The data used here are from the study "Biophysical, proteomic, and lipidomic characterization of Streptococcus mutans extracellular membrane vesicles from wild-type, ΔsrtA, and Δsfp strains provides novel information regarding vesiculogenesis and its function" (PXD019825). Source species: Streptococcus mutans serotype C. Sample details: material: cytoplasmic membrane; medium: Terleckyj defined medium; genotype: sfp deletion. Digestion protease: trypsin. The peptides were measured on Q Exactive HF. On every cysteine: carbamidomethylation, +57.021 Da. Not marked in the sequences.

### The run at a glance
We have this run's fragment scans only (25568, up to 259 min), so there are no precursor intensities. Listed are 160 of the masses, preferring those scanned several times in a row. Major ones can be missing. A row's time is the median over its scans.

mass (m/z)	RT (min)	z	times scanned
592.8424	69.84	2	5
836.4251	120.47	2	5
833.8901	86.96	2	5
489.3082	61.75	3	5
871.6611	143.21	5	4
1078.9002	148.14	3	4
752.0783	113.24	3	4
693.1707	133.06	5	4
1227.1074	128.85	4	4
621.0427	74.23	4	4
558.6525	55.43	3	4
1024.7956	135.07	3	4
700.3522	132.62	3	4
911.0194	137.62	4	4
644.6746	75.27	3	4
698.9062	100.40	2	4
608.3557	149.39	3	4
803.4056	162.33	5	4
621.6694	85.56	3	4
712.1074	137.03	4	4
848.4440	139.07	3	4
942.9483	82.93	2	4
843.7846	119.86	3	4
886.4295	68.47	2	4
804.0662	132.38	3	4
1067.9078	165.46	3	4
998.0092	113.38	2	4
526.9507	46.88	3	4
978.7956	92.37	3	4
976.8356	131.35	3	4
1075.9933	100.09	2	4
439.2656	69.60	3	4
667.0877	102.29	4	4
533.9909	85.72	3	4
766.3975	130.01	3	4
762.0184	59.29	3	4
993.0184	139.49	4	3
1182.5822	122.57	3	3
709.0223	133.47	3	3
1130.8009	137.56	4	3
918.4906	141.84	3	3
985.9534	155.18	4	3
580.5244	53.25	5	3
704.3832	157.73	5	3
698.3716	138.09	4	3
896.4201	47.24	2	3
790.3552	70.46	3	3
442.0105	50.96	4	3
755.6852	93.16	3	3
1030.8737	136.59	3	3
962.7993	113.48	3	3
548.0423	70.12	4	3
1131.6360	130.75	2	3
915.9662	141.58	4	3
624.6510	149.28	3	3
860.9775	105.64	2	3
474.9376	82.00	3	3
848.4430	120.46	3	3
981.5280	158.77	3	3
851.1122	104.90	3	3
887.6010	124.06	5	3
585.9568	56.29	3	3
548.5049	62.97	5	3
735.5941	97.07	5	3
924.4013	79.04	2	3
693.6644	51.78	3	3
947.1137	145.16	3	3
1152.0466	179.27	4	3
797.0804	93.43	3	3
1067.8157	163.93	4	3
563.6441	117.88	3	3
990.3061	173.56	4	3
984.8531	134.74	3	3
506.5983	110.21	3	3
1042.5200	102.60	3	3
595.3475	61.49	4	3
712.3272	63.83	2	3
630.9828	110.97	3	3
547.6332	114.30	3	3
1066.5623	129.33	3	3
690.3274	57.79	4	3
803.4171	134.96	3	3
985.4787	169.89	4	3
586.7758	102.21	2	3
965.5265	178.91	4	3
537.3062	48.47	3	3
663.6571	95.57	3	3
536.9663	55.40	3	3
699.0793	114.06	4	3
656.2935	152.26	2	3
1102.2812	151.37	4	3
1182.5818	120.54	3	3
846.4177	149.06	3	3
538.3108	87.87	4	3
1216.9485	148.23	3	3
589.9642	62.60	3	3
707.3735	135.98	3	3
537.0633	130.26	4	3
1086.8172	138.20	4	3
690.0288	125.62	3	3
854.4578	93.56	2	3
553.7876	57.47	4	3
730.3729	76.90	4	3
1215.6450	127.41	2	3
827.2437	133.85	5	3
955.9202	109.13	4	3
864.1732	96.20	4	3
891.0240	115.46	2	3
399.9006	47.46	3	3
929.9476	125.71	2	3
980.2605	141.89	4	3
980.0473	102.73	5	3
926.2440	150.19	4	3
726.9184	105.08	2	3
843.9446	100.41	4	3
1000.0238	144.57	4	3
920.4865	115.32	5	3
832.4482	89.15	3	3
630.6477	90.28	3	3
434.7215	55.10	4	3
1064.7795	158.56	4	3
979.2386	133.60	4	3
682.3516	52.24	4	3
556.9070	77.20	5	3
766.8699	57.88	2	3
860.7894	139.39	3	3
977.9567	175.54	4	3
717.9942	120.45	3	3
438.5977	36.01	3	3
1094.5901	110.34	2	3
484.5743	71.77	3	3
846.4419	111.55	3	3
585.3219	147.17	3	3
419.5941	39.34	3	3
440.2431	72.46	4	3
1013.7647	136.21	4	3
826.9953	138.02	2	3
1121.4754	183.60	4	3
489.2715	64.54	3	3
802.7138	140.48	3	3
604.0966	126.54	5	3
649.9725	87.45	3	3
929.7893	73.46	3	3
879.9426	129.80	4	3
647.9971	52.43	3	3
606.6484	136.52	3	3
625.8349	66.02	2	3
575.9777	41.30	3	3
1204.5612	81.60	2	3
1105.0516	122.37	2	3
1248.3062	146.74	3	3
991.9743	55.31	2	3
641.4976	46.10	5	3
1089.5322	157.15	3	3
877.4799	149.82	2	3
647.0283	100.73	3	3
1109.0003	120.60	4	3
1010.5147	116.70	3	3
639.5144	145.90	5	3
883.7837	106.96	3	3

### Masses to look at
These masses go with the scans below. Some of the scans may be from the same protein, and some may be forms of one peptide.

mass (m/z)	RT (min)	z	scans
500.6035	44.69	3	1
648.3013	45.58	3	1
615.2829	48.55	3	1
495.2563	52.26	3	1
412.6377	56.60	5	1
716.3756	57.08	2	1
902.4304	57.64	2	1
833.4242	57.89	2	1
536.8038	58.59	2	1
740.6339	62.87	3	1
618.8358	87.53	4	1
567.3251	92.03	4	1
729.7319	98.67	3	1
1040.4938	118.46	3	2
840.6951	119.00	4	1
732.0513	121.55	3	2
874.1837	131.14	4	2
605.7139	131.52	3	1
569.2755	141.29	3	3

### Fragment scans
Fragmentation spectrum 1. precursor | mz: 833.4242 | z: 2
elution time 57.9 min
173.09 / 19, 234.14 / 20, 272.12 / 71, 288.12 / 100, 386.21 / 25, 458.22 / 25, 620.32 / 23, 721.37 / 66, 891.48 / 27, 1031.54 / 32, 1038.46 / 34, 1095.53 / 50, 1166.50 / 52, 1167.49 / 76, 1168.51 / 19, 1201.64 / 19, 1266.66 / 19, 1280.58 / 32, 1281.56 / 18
Plausible peptides:
1. TADIGIGM(+15.99)GITGTEVSK | near certain, 99%
Source protein: P-type Ca(2+) transporter (SMU_723, Q8DV01)
Annotated peaks: b3 288.12 | y7 721.37 | y11 1095.53 | y11-64 1031.54 | y9 891.48 | b5 458.22 | y6 620.32 | y2 234.14 | b2 173.09 | y13-64 1201.64

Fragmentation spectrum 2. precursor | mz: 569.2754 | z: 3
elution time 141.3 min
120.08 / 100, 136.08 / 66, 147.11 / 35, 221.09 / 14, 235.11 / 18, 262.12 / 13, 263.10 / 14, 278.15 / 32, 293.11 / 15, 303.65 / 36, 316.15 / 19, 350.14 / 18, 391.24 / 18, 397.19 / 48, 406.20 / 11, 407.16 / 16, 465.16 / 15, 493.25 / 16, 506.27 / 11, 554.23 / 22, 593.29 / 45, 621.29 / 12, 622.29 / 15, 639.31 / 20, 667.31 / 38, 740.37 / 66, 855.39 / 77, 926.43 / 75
Plausible peptides:
1. FGGYELLADFSDLMK | near certain, 99%
Source protein: Peptidoglycan branched peptide synthesis protein MurM (murM, Q8DV07)
Annotated peaks: imm(F) 120.08 | y7 855.39 | y8 926.43 | imm(Y) 136.08 | y6 740.37 | y5 593.29 | b6 667.31 | y1 147.11 | y2 278.15 | b5 554.23 | a6 639.31 | int SDL 316.15 | y3 391.24 | int FS 235.11 | int GYE 350.14 | int GGYE 407.16 | int DFSD 465.16 | int YE 293.11 | int DF 263.10 | int GY 221.09 | b3 262.12 | y4 506.27

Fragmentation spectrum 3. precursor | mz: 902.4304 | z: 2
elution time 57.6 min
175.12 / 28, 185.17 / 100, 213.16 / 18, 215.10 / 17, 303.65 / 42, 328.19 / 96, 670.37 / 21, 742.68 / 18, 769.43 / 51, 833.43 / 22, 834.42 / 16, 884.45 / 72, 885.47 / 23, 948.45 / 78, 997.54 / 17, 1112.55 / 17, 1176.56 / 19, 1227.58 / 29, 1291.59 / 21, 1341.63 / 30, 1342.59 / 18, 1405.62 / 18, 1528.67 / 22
Plausible peptides:
1. LVDANDDIDVNNM(+15.99)ALR | near certain, 99%
Source protein: P-type Ca(2+) transporter (SMU_723, Q8DV01)
Annotated peaks: a2 185.17 | b3 328.19 | y8 948.45 | y8-64 884.45 | y7-64 769.43 | y12-64 1341.63 | y1 175.12 | y7 833.43 | y11 1291.59 | y10 1176.56 | b2 213.16 | y12 1405.62 | int VD 215.10 | y9-64 997.54

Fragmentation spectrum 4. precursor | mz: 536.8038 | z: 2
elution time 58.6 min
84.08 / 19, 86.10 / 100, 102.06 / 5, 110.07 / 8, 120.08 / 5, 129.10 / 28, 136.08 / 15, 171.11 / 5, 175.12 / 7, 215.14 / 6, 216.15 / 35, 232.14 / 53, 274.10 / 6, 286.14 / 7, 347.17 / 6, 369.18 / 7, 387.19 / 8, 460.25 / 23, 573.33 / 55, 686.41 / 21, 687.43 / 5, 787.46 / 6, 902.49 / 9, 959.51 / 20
Plausible peptides:
1. LGDTLLIDGR | near certain, 99%
Source protein: PaaI family thioesterase (IGS65_004140, A0AAX1K4K6)
Annotated peaks: imm(L/I) 86.10 | y5 573.33 | y2 232.14 | y4 460.25 | y6 686.41 | y9 959.51 | y8 902.49 | b4 387.19 | y1 175.12 | b4-18 369.18 | b3 286.14 | y7 787.46 | y3 347.17 | int TL 215.14 | int GDT 274.10 | b2 171.11

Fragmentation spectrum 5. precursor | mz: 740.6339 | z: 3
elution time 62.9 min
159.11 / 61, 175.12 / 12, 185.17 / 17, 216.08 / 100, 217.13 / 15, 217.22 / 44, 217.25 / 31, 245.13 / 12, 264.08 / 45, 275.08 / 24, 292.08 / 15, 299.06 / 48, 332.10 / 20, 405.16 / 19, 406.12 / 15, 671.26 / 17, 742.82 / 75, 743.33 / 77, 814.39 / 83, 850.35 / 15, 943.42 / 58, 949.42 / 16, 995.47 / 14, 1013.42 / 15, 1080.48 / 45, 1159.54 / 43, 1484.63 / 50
Plausible peptides:
1. CMNCGIPFCHEGTFYGGGR | very likely, 90%
Source protein: NADPH-dependent glutamate synthase (Small subunit) (gltB, Q8CWY8)
Annotated peaks: y8 814.39 | y13^2+i 743.33 | y13^2 742.82 | y9 943.42 | y13 1484.63 | y10 1080.48 | a2 264.08 | int NC 275.08 | int NCG 332.10 | int PFCHE 671.26 | b2 292.08 | int PF-28 217.13 | b3 406.12 | y1 175.12 | int PF 245.13

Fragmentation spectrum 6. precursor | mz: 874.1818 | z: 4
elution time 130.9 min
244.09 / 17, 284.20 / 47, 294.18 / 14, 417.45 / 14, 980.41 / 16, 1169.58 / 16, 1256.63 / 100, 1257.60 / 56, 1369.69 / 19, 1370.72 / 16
Plausible peptides:
1. LGIIDDDGIDHVFTGAELNELSDEEFQKVFK | toss-up, 60%
Source protein: P-type Ca(2+) transporter (SMU_723, Q8DV01), if the peptide is right
Annotated peaks: y10 1256.63 | b3 284.20 | y11 1369.69 | int NE 244.09 | y9 1169.58 | y2 294.18

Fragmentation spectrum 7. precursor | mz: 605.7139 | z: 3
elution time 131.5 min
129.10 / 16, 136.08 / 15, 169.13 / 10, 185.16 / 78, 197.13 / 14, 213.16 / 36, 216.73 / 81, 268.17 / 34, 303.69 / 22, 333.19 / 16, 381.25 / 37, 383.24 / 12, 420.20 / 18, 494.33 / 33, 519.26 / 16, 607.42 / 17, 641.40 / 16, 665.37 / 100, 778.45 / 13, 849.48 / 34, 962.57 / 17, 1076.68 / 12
Plausible peptides:
1. IVFPVALLLALPANHVK | very likely, 90%
Source protein: PTS mannose/fructose/sorbose transporter subunit IIC (IGS65_009090, A0AAX1K234)
Annotated peaks: y6 665.37 | a2 185.16 | int PVAL 381.25 | b2 213.16 | y8 849.48 | int PVA 268.17 | int PVALL 494.33 | int PANH 420.20 | y9 962.57 | int PVALLL 607.42 | y1-18 129.10 | y6^2 333.19 | int PV 197.13 | y7 778.45 | y3 383.24 | int PV-28 169.13

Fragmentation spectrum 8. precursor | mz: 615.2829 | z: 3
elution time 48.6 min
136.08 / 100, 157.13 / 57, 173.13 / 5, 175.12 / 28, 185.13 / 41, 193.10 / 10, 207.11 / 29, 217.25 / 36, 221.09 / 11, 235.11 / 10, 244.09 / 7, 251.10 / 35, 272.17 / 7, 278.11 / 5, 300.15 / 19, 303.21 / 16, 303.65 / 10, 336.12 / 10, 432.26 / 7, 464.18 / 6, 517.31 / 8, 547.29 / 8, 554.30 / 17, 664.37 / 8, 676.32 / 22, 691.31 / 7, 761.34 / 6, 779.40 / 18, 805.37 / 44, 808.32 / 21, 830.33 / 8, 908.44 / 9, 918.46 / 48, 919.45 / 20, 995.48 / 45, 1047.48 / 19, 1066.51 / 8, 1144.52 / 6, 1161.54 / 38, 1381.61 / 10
Plausible peptides:
1. LADYGYNELEEDEKR | near certain, 99%
Source protein: P-type Ca(2+) transporter (SMU_723, Q8DV01)
Annotated peaks: imm(Y) 136.08 | a2 157.13 | y7 918.46 | y6 805.37 | b2 185.13 | y9 1161.54 | y1 175.12 | y5 676.32 | y8 1047.48 | b3 300.15 | y2 303.21 | int YG 221.09 | int YG-28 193.10 | y11 1381.61 | int DYG 336.12 | y4 547.29 | int NE 244.09 | y3 432.26 | y11^2 691.31 | y9-17 1144.52 | int GYNE 464.18 | int YN 278.11

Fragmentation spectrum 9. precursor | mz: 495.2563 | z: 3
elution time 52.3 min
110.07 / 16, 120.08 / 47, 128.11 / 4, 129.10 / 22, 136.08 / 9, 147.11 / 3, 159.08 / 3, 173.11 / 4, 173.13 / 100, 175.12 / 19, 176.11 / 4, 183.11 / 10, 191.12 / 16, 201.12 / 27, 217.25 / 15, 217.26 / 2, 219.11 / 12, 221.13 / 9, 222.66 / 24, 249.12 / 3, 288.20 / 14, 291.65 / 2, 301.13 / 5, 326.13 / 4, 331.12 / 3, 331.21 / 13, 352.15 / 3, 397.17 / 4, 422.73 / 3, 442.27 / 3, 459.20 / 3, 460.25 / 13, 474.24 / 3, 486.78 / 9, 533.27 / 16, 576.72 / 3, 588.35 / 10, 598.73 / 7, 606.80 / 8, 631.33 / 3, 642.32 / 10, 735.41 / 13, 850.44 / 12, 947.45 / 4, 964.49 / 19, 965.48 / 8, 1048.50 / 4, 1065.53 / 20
Plausible peptides:
1. SLAFTNDFKEGVR | near certain, 99%
Source protein: Trans-2-decenoyl-[acyl-carrier-protein] isomerase (fabM, Q8DSN0)
Annotated peaks: a2 173.13 | imm(F) 120.08 | b2 201.12 | y9 1065.53 | y8 964.49 | y1 175.12 | int AF-28 191.12 | y9^2 533.27 | y3 331.21 | y4 460.25 | y6 735.41 | y7 850.44 | int AF 219.11 | b2-18 183.11 | y5 588.35 | y11^2 642.32 | int FT-28 221.13 | y10^2 606.80 | y9-17 1048.50 | y8-17 947.45 | y8-17^2 474.24 | int TND 331.12 | int FT 249.12

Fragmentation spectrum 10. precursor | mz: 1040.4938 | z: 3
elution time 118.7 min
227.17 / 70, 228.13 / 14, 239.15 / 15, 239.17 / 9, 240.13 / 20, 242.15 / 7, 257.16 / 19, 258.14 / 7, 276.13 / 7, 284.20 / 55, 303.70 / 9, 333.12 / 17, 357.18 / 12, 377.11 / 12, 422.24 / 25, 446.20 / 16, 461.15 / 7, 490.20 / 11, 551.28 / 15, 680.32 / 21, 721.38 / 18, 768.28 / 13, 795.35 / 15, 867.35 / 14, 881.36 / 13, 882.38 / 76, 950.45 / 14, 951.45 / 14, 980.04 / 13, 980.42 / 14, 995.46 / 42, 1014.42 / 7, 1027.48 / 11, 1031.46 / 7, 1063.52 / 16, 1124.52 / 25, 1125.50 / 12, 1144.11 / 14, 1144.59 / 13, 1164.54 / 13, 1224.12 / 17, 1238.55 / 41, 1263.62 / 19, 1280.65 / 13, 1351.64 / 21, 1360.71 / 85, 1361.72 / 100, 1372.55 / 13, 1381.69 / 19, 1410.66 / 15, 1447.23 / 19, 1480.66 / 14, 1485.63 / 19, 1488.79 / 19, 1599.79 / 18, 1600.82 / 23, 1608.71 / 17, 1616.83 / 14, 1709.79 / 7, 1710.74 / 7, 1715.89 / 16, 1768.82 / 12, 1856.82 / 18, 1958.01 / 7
Plausible peptides:
1. LGIIDDDGIDHVFTGAELNELSDEEFQK | near certain, 99%
Source protein: P-type Ca(2+) transporter (SMU_723, Q8DV01)
Annotated peaks: y7 882.38 | b3 284.20 | y8 995.46 | y10 1238.55 | y3 422.24 | y9 1124.52 | y5 680.32 | y11 1351.64 | y2-18 257.16 | b12 1263.62 | y16 1856.82 | y14 1608.71 | b13 1410.66 | y4 551.28 | y6 795.35 | y12 1480.66 | b11 1164.54 | int ELN 357.18 | b17 1768.82 | b10 1027.48 | y15 1709.79 | y2-17 258.14
Looks chimeric with: IIMSNLCSEILQVQKPSLINDAQEFVK, charge 3, m/z 1039.88; its peaks: b2 227.17 | y6 721.38 | y8 950.45 | y12 1360.71 | y13 1488.79

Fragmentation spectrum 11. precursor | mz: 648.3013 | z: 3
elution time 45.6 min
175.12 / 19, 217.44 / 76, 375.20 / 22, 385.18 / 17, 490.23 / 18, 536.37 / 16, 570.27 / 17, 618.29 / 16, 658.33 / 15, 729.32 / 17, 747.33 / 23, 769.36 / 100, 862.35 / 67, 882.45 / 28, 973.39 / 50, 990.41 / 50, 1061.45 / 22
Plausible peptides:
1. VADHFAQIAQDEQDAER | near certain, 99%
Source protein: Peptide chain release factor 1 (prfA, Q8DU64)
Annotated peaks: b7 769.36 | y7 862.35 | y8-17 973.39 | y8 990.41 | b8 882.45 | y6 747.33 | y3 375.20 | y9 1061.45 | y1 175.12 | y4 490.23 | b7^2 385.18 | y6-18 729.32 | b5 570.27

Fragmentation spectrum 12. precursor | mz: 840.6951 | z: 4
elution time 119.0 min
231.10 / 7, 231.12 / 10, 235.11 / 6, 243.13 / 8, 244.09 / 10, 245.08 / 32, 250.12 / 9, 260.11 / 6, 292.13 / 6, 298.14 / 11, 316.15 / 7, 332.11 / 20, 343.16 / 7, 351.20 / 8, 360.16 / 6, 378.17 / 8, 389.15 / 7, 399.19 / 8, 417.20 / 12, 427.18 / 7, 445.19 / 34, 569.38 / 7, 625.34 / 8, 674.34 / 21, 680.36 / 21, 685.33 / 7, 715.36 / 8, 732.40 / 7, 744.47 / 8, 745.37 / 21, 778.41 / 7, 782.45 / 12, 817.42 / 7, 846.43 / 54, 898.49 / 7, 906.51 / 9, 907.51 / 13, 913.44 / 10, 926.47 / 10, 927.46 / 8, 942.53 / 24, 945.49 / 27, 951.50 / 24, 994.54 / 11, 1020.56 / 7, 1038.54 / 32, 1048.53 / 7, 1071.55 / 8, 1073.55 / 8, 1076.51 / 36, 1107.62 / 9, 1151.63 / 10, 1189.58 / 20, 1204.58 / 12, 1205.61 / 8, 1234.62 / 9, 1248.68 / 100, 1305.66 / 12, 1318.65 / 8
Plausible peptides:
1. LSDEIAFLQEHLSQGKDTVPLSGTLSLEFGK | very likely, 90%
Source protein: Peptidoglycan branched peptide synthesis protein MurM (murM, Q8DV07)
Annotated peaks: y12 1248.68 | b4 445.19 | y10 1038.54 | y9 951.50 | y6 680.36 | int SDE 332.11 | a4 417.20 | b3-18 298.14 | y11 1151.63 | y3 351.20 | b3 316.15 | b4-18 427.18

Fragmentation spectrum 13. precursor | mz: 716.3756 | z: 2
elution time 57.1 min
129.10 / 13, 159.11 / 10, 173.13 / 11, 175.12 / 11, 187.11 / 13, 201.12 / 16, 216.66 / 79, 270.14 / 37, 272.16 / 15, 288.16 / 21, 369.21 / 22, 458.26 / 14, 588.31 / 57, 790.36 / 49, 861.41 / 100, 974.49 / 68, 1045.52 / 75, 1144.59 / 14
Plausible peptides:
1. SVTVAIASDAGIGDR | near certain, 99%
Source protein: P-type Ca(2+) transporter (SMU_723, Q8DV01)
Annotated peaks: y9 861.41 | y11 1045.52 | y10 974.49 | y6 588.31 | y8 790.36 | b3-18 270.14 | b4-18 369.21 | b3 288.16 | int VT 201.12 | int TVA 272.16 | b5 458.26 | y12 1144.59 | b2 187.11 | y1 175.12 | int VT-28 173.13 | a2 159.11

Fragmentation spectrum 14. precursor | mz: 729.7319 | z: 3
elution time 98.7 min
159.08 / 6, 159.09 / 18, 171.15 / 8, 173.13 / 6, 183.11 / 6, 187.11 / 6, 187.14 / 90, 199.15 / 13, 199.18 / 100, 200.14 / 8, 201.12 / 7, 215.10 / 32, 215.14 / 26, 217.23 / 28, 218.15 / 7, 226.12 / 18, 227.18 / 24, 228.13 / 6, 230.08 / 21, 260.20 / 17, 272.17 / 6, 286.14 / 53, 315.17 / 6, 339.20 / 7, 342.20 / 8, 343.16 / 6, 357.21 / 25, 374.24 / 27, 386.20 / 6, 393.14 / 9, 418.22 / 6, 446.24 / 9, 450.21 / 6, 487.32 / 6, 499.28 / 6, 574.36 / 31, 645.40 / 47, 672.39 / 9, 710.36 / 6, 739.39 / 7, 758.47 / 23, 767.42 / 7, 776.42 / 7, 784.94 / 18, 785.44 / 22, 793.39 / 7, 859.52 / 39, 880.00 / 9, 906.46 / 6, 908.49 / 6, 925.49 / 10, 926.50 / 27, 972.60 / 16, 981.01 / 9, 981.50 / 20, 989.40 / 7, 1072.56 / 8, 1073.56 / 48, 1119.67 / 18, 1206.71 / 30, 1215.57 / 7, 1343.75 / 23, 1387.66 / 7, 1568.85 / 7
Plausible peptides:
1. LLDNYPQHSFITLASLNLK | near certain, 99%
Source protein: Peptidoglycan branched peptide synthesis protein MurM (murM, Q8DV07)
Annotated peaks: a2 199.18 | int IT-28 187.14 | y6 645.40 | y8 859.52 | y5 574.36 | y11 1206.71 | y3 374.24 | int IT 215.14 | y3-17 357.21 | b2 227.18 | y7 758.47 | y12 1343.75 | y14^2+i 785.44 | int DN 230.08 | y10 1119.67 | y14^2 784.94 | int PQ 226.12 | y2 260.20 | y9 972.60 | int DNY 393.14 | y17^2 981.01 | y12^2 672.39 | int LN-28 200.14 | b3 342.20 | int SL 201.12 | b10 1215.57 | y14 1568.85 | y14-17^2 776.42 | int ASLN 386.20 | int SLN 315.17 | int LDN 343.16 | int PQHS 450.21 | int SL-28 173.13 | int SL-18 183.11 | int PQHSFI 710.36 | y4 487.32 | int LN 228.13 | int AS 159.08

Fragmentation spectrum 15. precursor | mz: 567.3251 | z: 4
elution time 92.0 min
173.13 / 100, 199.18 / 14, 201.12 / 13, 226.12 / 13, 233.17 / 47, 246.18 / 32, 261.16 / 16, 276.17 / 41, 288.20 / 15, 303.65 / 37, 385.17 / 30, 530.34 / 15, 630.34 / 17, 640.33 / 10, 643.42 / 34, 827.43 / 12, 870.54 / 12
Plausible peptides:
1. FLLLPKDPNDDKNIILEIR | very likely, 90%
Source protein: Peptide chain release factor 1 (prfA, Q8DU64)
Annotated peaks: a2 233.17 | y5 643.42 | b2 261.16 | y2 288.20 | y4 530.34 | y7 870.54

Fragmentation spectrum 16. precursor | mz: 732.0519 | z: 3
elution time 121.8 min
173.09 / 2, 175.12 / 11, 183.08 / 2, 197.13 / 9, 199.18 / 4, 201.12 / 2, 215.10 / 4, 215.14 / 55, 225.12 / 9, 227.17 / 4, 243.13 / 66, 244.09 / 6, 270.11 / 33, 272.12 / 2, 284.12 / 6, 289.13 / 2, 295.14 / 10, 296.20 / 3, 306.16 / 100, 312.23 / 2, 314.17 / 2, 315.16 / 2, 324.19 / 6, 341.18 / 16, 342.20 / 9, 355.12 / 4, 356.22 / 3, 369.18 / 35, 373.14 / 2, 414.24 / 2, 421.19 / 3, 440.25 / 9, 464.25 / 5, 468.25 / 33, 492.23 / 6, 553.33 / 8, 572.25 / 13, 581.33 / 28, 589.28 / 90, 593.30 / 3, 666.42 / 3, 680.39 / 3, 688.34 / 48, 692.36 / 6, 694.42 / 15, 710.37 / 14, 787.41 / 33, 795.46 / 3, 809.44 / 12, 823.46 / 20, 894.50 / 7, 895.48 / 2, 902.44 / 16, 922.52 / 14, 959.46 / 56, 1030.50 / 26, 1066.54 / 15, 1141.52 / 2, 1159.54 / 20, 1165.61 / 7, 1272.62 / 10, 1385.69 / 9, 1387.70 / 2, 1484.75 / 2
Plausible peptides:
1. ELVPGDVVLLEAGDVVPADMR | near certain, 99%
Source protein: P-type Ca(2+) transporter (SMU_723, Q8DV01)
Annotated peaks: y2 306.16 | y5 589.28 | b2 243.13 | y9 959.46 | a2 215.14 | y6 688.34 | int VPGD 369.18 | int PGDVV 468.25 | y7 787.41 | int PGD 270.11 | int PGDVVL 581.33 | y10 1030.50 | y11 1159.54 | y8 902.44 | b7 710.37 | b9 922.52 | y5-17 572.25 | b8 809.44 | y1 175.12 | y5^2 295.14 | y12 1272.62 | b3 342.20 | int VP 197.13 | b2-18 225.12 | y4 492.23 | int PAD 284.12 | b3-18 324.19 | int AGD 244.09 | b7-18 692.36 | int DV 215.10 | int LL 227.17 | int LL-28 199.18 | int LLE 356.22 | int VVP 296.20 | b6-18 593.30 | y3 421.19 | int GDV 272.12 | y2-17 289.13 | int EAGD 373.14 | int DVV 314.17 | y11-18 1141.52 | int VVL 312.23

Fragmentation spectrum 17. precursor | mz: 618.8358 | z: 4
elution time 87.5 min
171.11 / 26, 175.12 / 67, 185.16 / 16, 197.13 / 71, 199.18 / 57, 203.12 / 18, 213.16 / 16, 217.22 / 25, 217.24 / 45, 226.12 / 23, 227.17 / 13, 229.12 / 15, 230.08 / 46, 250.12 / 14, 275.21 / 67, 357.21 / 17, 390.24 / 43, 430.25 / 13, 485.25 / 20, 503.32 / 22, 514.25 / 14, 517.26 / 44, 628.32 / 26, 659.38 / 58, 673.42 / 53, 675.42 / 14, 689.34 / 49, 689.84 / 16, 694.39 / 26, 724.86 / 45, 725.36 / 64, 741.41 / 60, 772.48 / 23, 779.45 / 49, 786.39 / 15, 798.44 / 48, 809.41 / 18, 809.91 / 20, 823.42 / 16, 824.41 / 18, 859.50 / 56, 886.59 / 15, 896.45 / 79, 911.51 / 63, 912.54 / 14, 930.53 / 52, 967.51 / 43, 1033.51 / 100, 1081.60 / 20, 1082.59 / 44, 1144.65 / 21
Compared with scan 14, this peptide measures about 285.14 Da heavier. Shared peaks include scan 14's b2. Moved by the same mass: scan 14's y3 to 659.38 (y5 here), y4 to 772.48 (y6 here), y5 to 859.50 (y7 here), y6 to 930.53 (y8 here), y8 to 1144.65 (y10 here).
Plausible peptides:
1. LLDNYPQHSFITLASLNLKER | very likely, 90%
Source protein: Peptidoglycan branched peptide synthesis protein MurM (murM, Q8DV07)
Annotated peaks: y1 175.12 | y5 659.38 | a2 199.18 | y7 859.50 | y8 930.53 | y12-17^2 694.39 | y6 772.48 | y10 1144.65 | int HSFI 485.25 | y8-18 912.54 | y7^2 430.25 | b2 227.17

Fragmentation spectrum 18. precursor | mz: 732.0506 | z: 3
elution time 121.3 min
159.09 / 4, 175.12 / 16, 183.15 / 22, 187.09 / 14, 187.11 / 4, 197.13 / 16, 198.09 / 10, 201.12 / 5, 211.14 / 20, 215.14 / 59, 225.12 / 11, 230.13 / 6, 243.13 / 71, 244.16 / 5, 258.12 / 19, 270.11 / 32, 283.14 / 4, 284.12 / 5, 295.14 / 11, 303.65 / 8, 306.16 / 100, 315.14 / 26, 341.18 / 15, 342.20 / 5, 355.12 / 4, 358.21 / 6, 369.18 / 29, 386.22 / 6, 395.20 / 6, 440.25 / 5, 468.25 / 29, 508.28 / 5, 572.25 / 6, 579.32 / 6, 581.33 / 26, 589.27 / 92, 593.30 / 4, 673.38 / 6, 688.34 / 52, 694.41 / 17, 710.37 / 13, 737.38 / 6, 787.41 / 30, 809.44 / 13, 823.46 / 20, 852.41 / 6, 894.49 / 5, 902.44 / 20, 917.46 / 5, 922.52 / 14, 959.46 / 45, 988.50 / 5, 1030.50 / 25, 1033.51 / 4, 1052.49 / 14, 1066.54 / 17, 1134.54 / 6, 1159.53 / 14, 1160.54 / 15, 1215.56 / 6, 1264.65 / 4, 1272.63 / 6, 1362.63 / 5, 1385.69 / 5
Same precursor as scan 16. Recurring here: that scan's y5^2, y6, y7, y8, y9, y10, y11 and y12.
Plausible peptides:
1. ELVPGDVVLLEAGDVVPADMR | near certain, 99%
Source protein: P-type Ca(2+) transporter (SMU_723, Q8DV01)
Annotated peaks: y2 306.16 | y5 589.27 | b2 243.13 | a2 215.14 | y6 688.34 | y9 959.46 | int PGD 270.11 | y7 787.41 | int PGDVV 468.25 | int VPGD 369.18 | int PGDVVL 581.33 | y10 1030.50 | y8 902.44 | y1 175.12 | int VP 197.13 | y11+i 1160.54 | y11 1159.53 | b9 922.52 | b7 710.37 | b8 809.44 | b2-18 225.12 | y5^2 295.14 | y5-17 572.25 | y12 1272.63 | b3 342.20 | int PAD 284.12 | y13 1385.69 | b6-18 593.30
Looks chimeric with: AWGVPLPIFYAEDGTAIM(+15.99)TK, charge 3, m/z 732.71; its peaks: b2 258.12 | b3 315.14 | y3 395.20 | y4 508.28 | y5 579.32 | y7 737.38 | y8 852.41 | y10 1052.49 | y11 1215.56 | y12 1362.63

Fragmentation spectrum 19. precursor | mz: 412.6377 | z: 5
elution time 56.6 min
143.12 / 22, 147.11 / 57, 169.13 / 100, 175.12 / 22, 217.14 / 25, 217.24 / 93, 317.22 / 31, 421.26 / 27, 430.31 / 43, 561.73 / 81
Plausible peptides:
1. LMSTIHKLDGEKYLIAVK | toss-up, 60%
Source protein: P-type Ca(2+) transporter (SMU_723, Q8DV01), if the peptide is right
Annotated peaks: y1 147.11 | y4 430.31 | y3 317.22 | a2 217.14

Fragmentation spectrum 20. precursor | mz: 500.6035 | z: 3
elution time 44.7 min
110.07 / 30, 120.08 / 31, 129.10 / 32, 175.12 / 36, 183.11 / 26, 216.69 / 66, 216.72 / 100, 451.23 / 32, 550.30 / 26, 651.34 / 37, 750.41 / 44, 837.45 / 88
Plausible peptides:
1. LNQLGHSVTVFER | near certain, 99%
Source protein: NADPH-dependent glutamate synthase (Small subunit) (gltB, Q8CWY8)
Annotated peaks: y7 837.45 | y6 750.41 | y5 651.34 | y1 175.12 | y3 451.23 | imm(F) 120.08 | imm(H) 110.07 | y4 550.30

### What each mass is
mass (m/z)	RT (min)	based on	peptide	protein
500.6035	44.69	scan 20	LNQLGHSVTVFER	gltB
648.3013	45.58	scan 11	VADHFAQIAQDEQDAER	prfA
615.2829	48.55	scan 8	LADYGYNELEEDEKR	P-type Ca(2+) transporter (Q8DV01)
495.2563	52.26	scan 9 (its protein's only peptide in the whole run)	SLAFTNDFKEGVR	fabM (rests on one peptide)
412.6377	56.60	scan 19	LMSTIHKLDGEKYLIAVK (uncertain)	P-type Ca(2+) transporter (Q8DV01), if the peptide is right
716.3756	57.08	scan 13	SVTVAIASDAGIGDR	P-type Ca(2+) transporter (Q8DV01)
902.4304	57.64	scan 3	LVDANDDIDVNNM(+15.99)ALR	P-type Ca(2+) transporter (Q8DV01)
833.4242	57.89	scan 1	TADIGIGM(+15.99)GITGTEVSK	P-type Ca(2+) transporter (Q8DV01)
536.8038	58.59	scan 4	LGDTLLIDGR	PaaI family thioesterase (A0AAX1K4K6)
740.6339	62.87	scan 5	CMNCGIPFCHEGTFYGGGR	gltB
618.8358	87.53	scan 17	LLDNYPQHSFITLASLNLKER	murM
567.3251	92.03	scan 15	FLLLPKDPNDDKNIILEIR	prfA
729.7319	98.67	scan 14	LLDNYPQHSFITLASLNLK	murM
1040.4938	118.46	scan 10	LGIIDDDGIDHVFTGAELNELSDEEFQK	P-type Ca(2+) transporter (Q8DV01)
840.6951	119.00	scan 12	LSDEIAFLQEHLSQGKDTVPLSGTLSLEFGK	murM
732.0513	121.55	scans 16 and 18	ELVPGDVVLLEAGDVVPADMR	P-type Ca(2+) transporter (Q8DV01)
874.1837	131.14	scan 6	LGIIDDDGIDHVFTGAELNELSDEEFQKVFK (uncertain)	P-type Ca(2+) transporter (Q8DV01), if the peptide is right
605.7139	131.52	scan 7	IVFPVALLLALPANHVK	PTS mannose/fructose/sorbose transporter subunit IIC (A0AAX1K234)
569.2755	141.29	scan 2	FGGYELLADFSDLMK	murM

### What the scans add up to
- Scans 1, 3, 8, 10, 13, 16 and 18: 6 peptides of P-type Ca(2+) transporter (SMU_723, Q8DV01). These scans cover residues 38-52, 140-160, 184-198, 357-372, 561-588 and 633-649 of its 893 residues. Scans 6 and 19 may belong here too.
- Scans 2, 12, 14 and 17: 4 peptides of Peptidoglycan branched peptide synthesis protein MurM (murM, Q8DV07). These scans cover residues 190-204, 223-243 and 280-310 of its 404 residues.
- Scans 5 and 20: 2 peptides of NADPH-dependent glutamate synthase (Small subunit) (gltB, Q8CWY8). These scans cover residues 46-64 and 174-186 of its 478 residues.
- Scans 11 and 15: 2 peptides of Peptide chain release factor 1 (prfA, Q8DU64). These scans cover residues 100-118 and 279-295 of its 359 residues.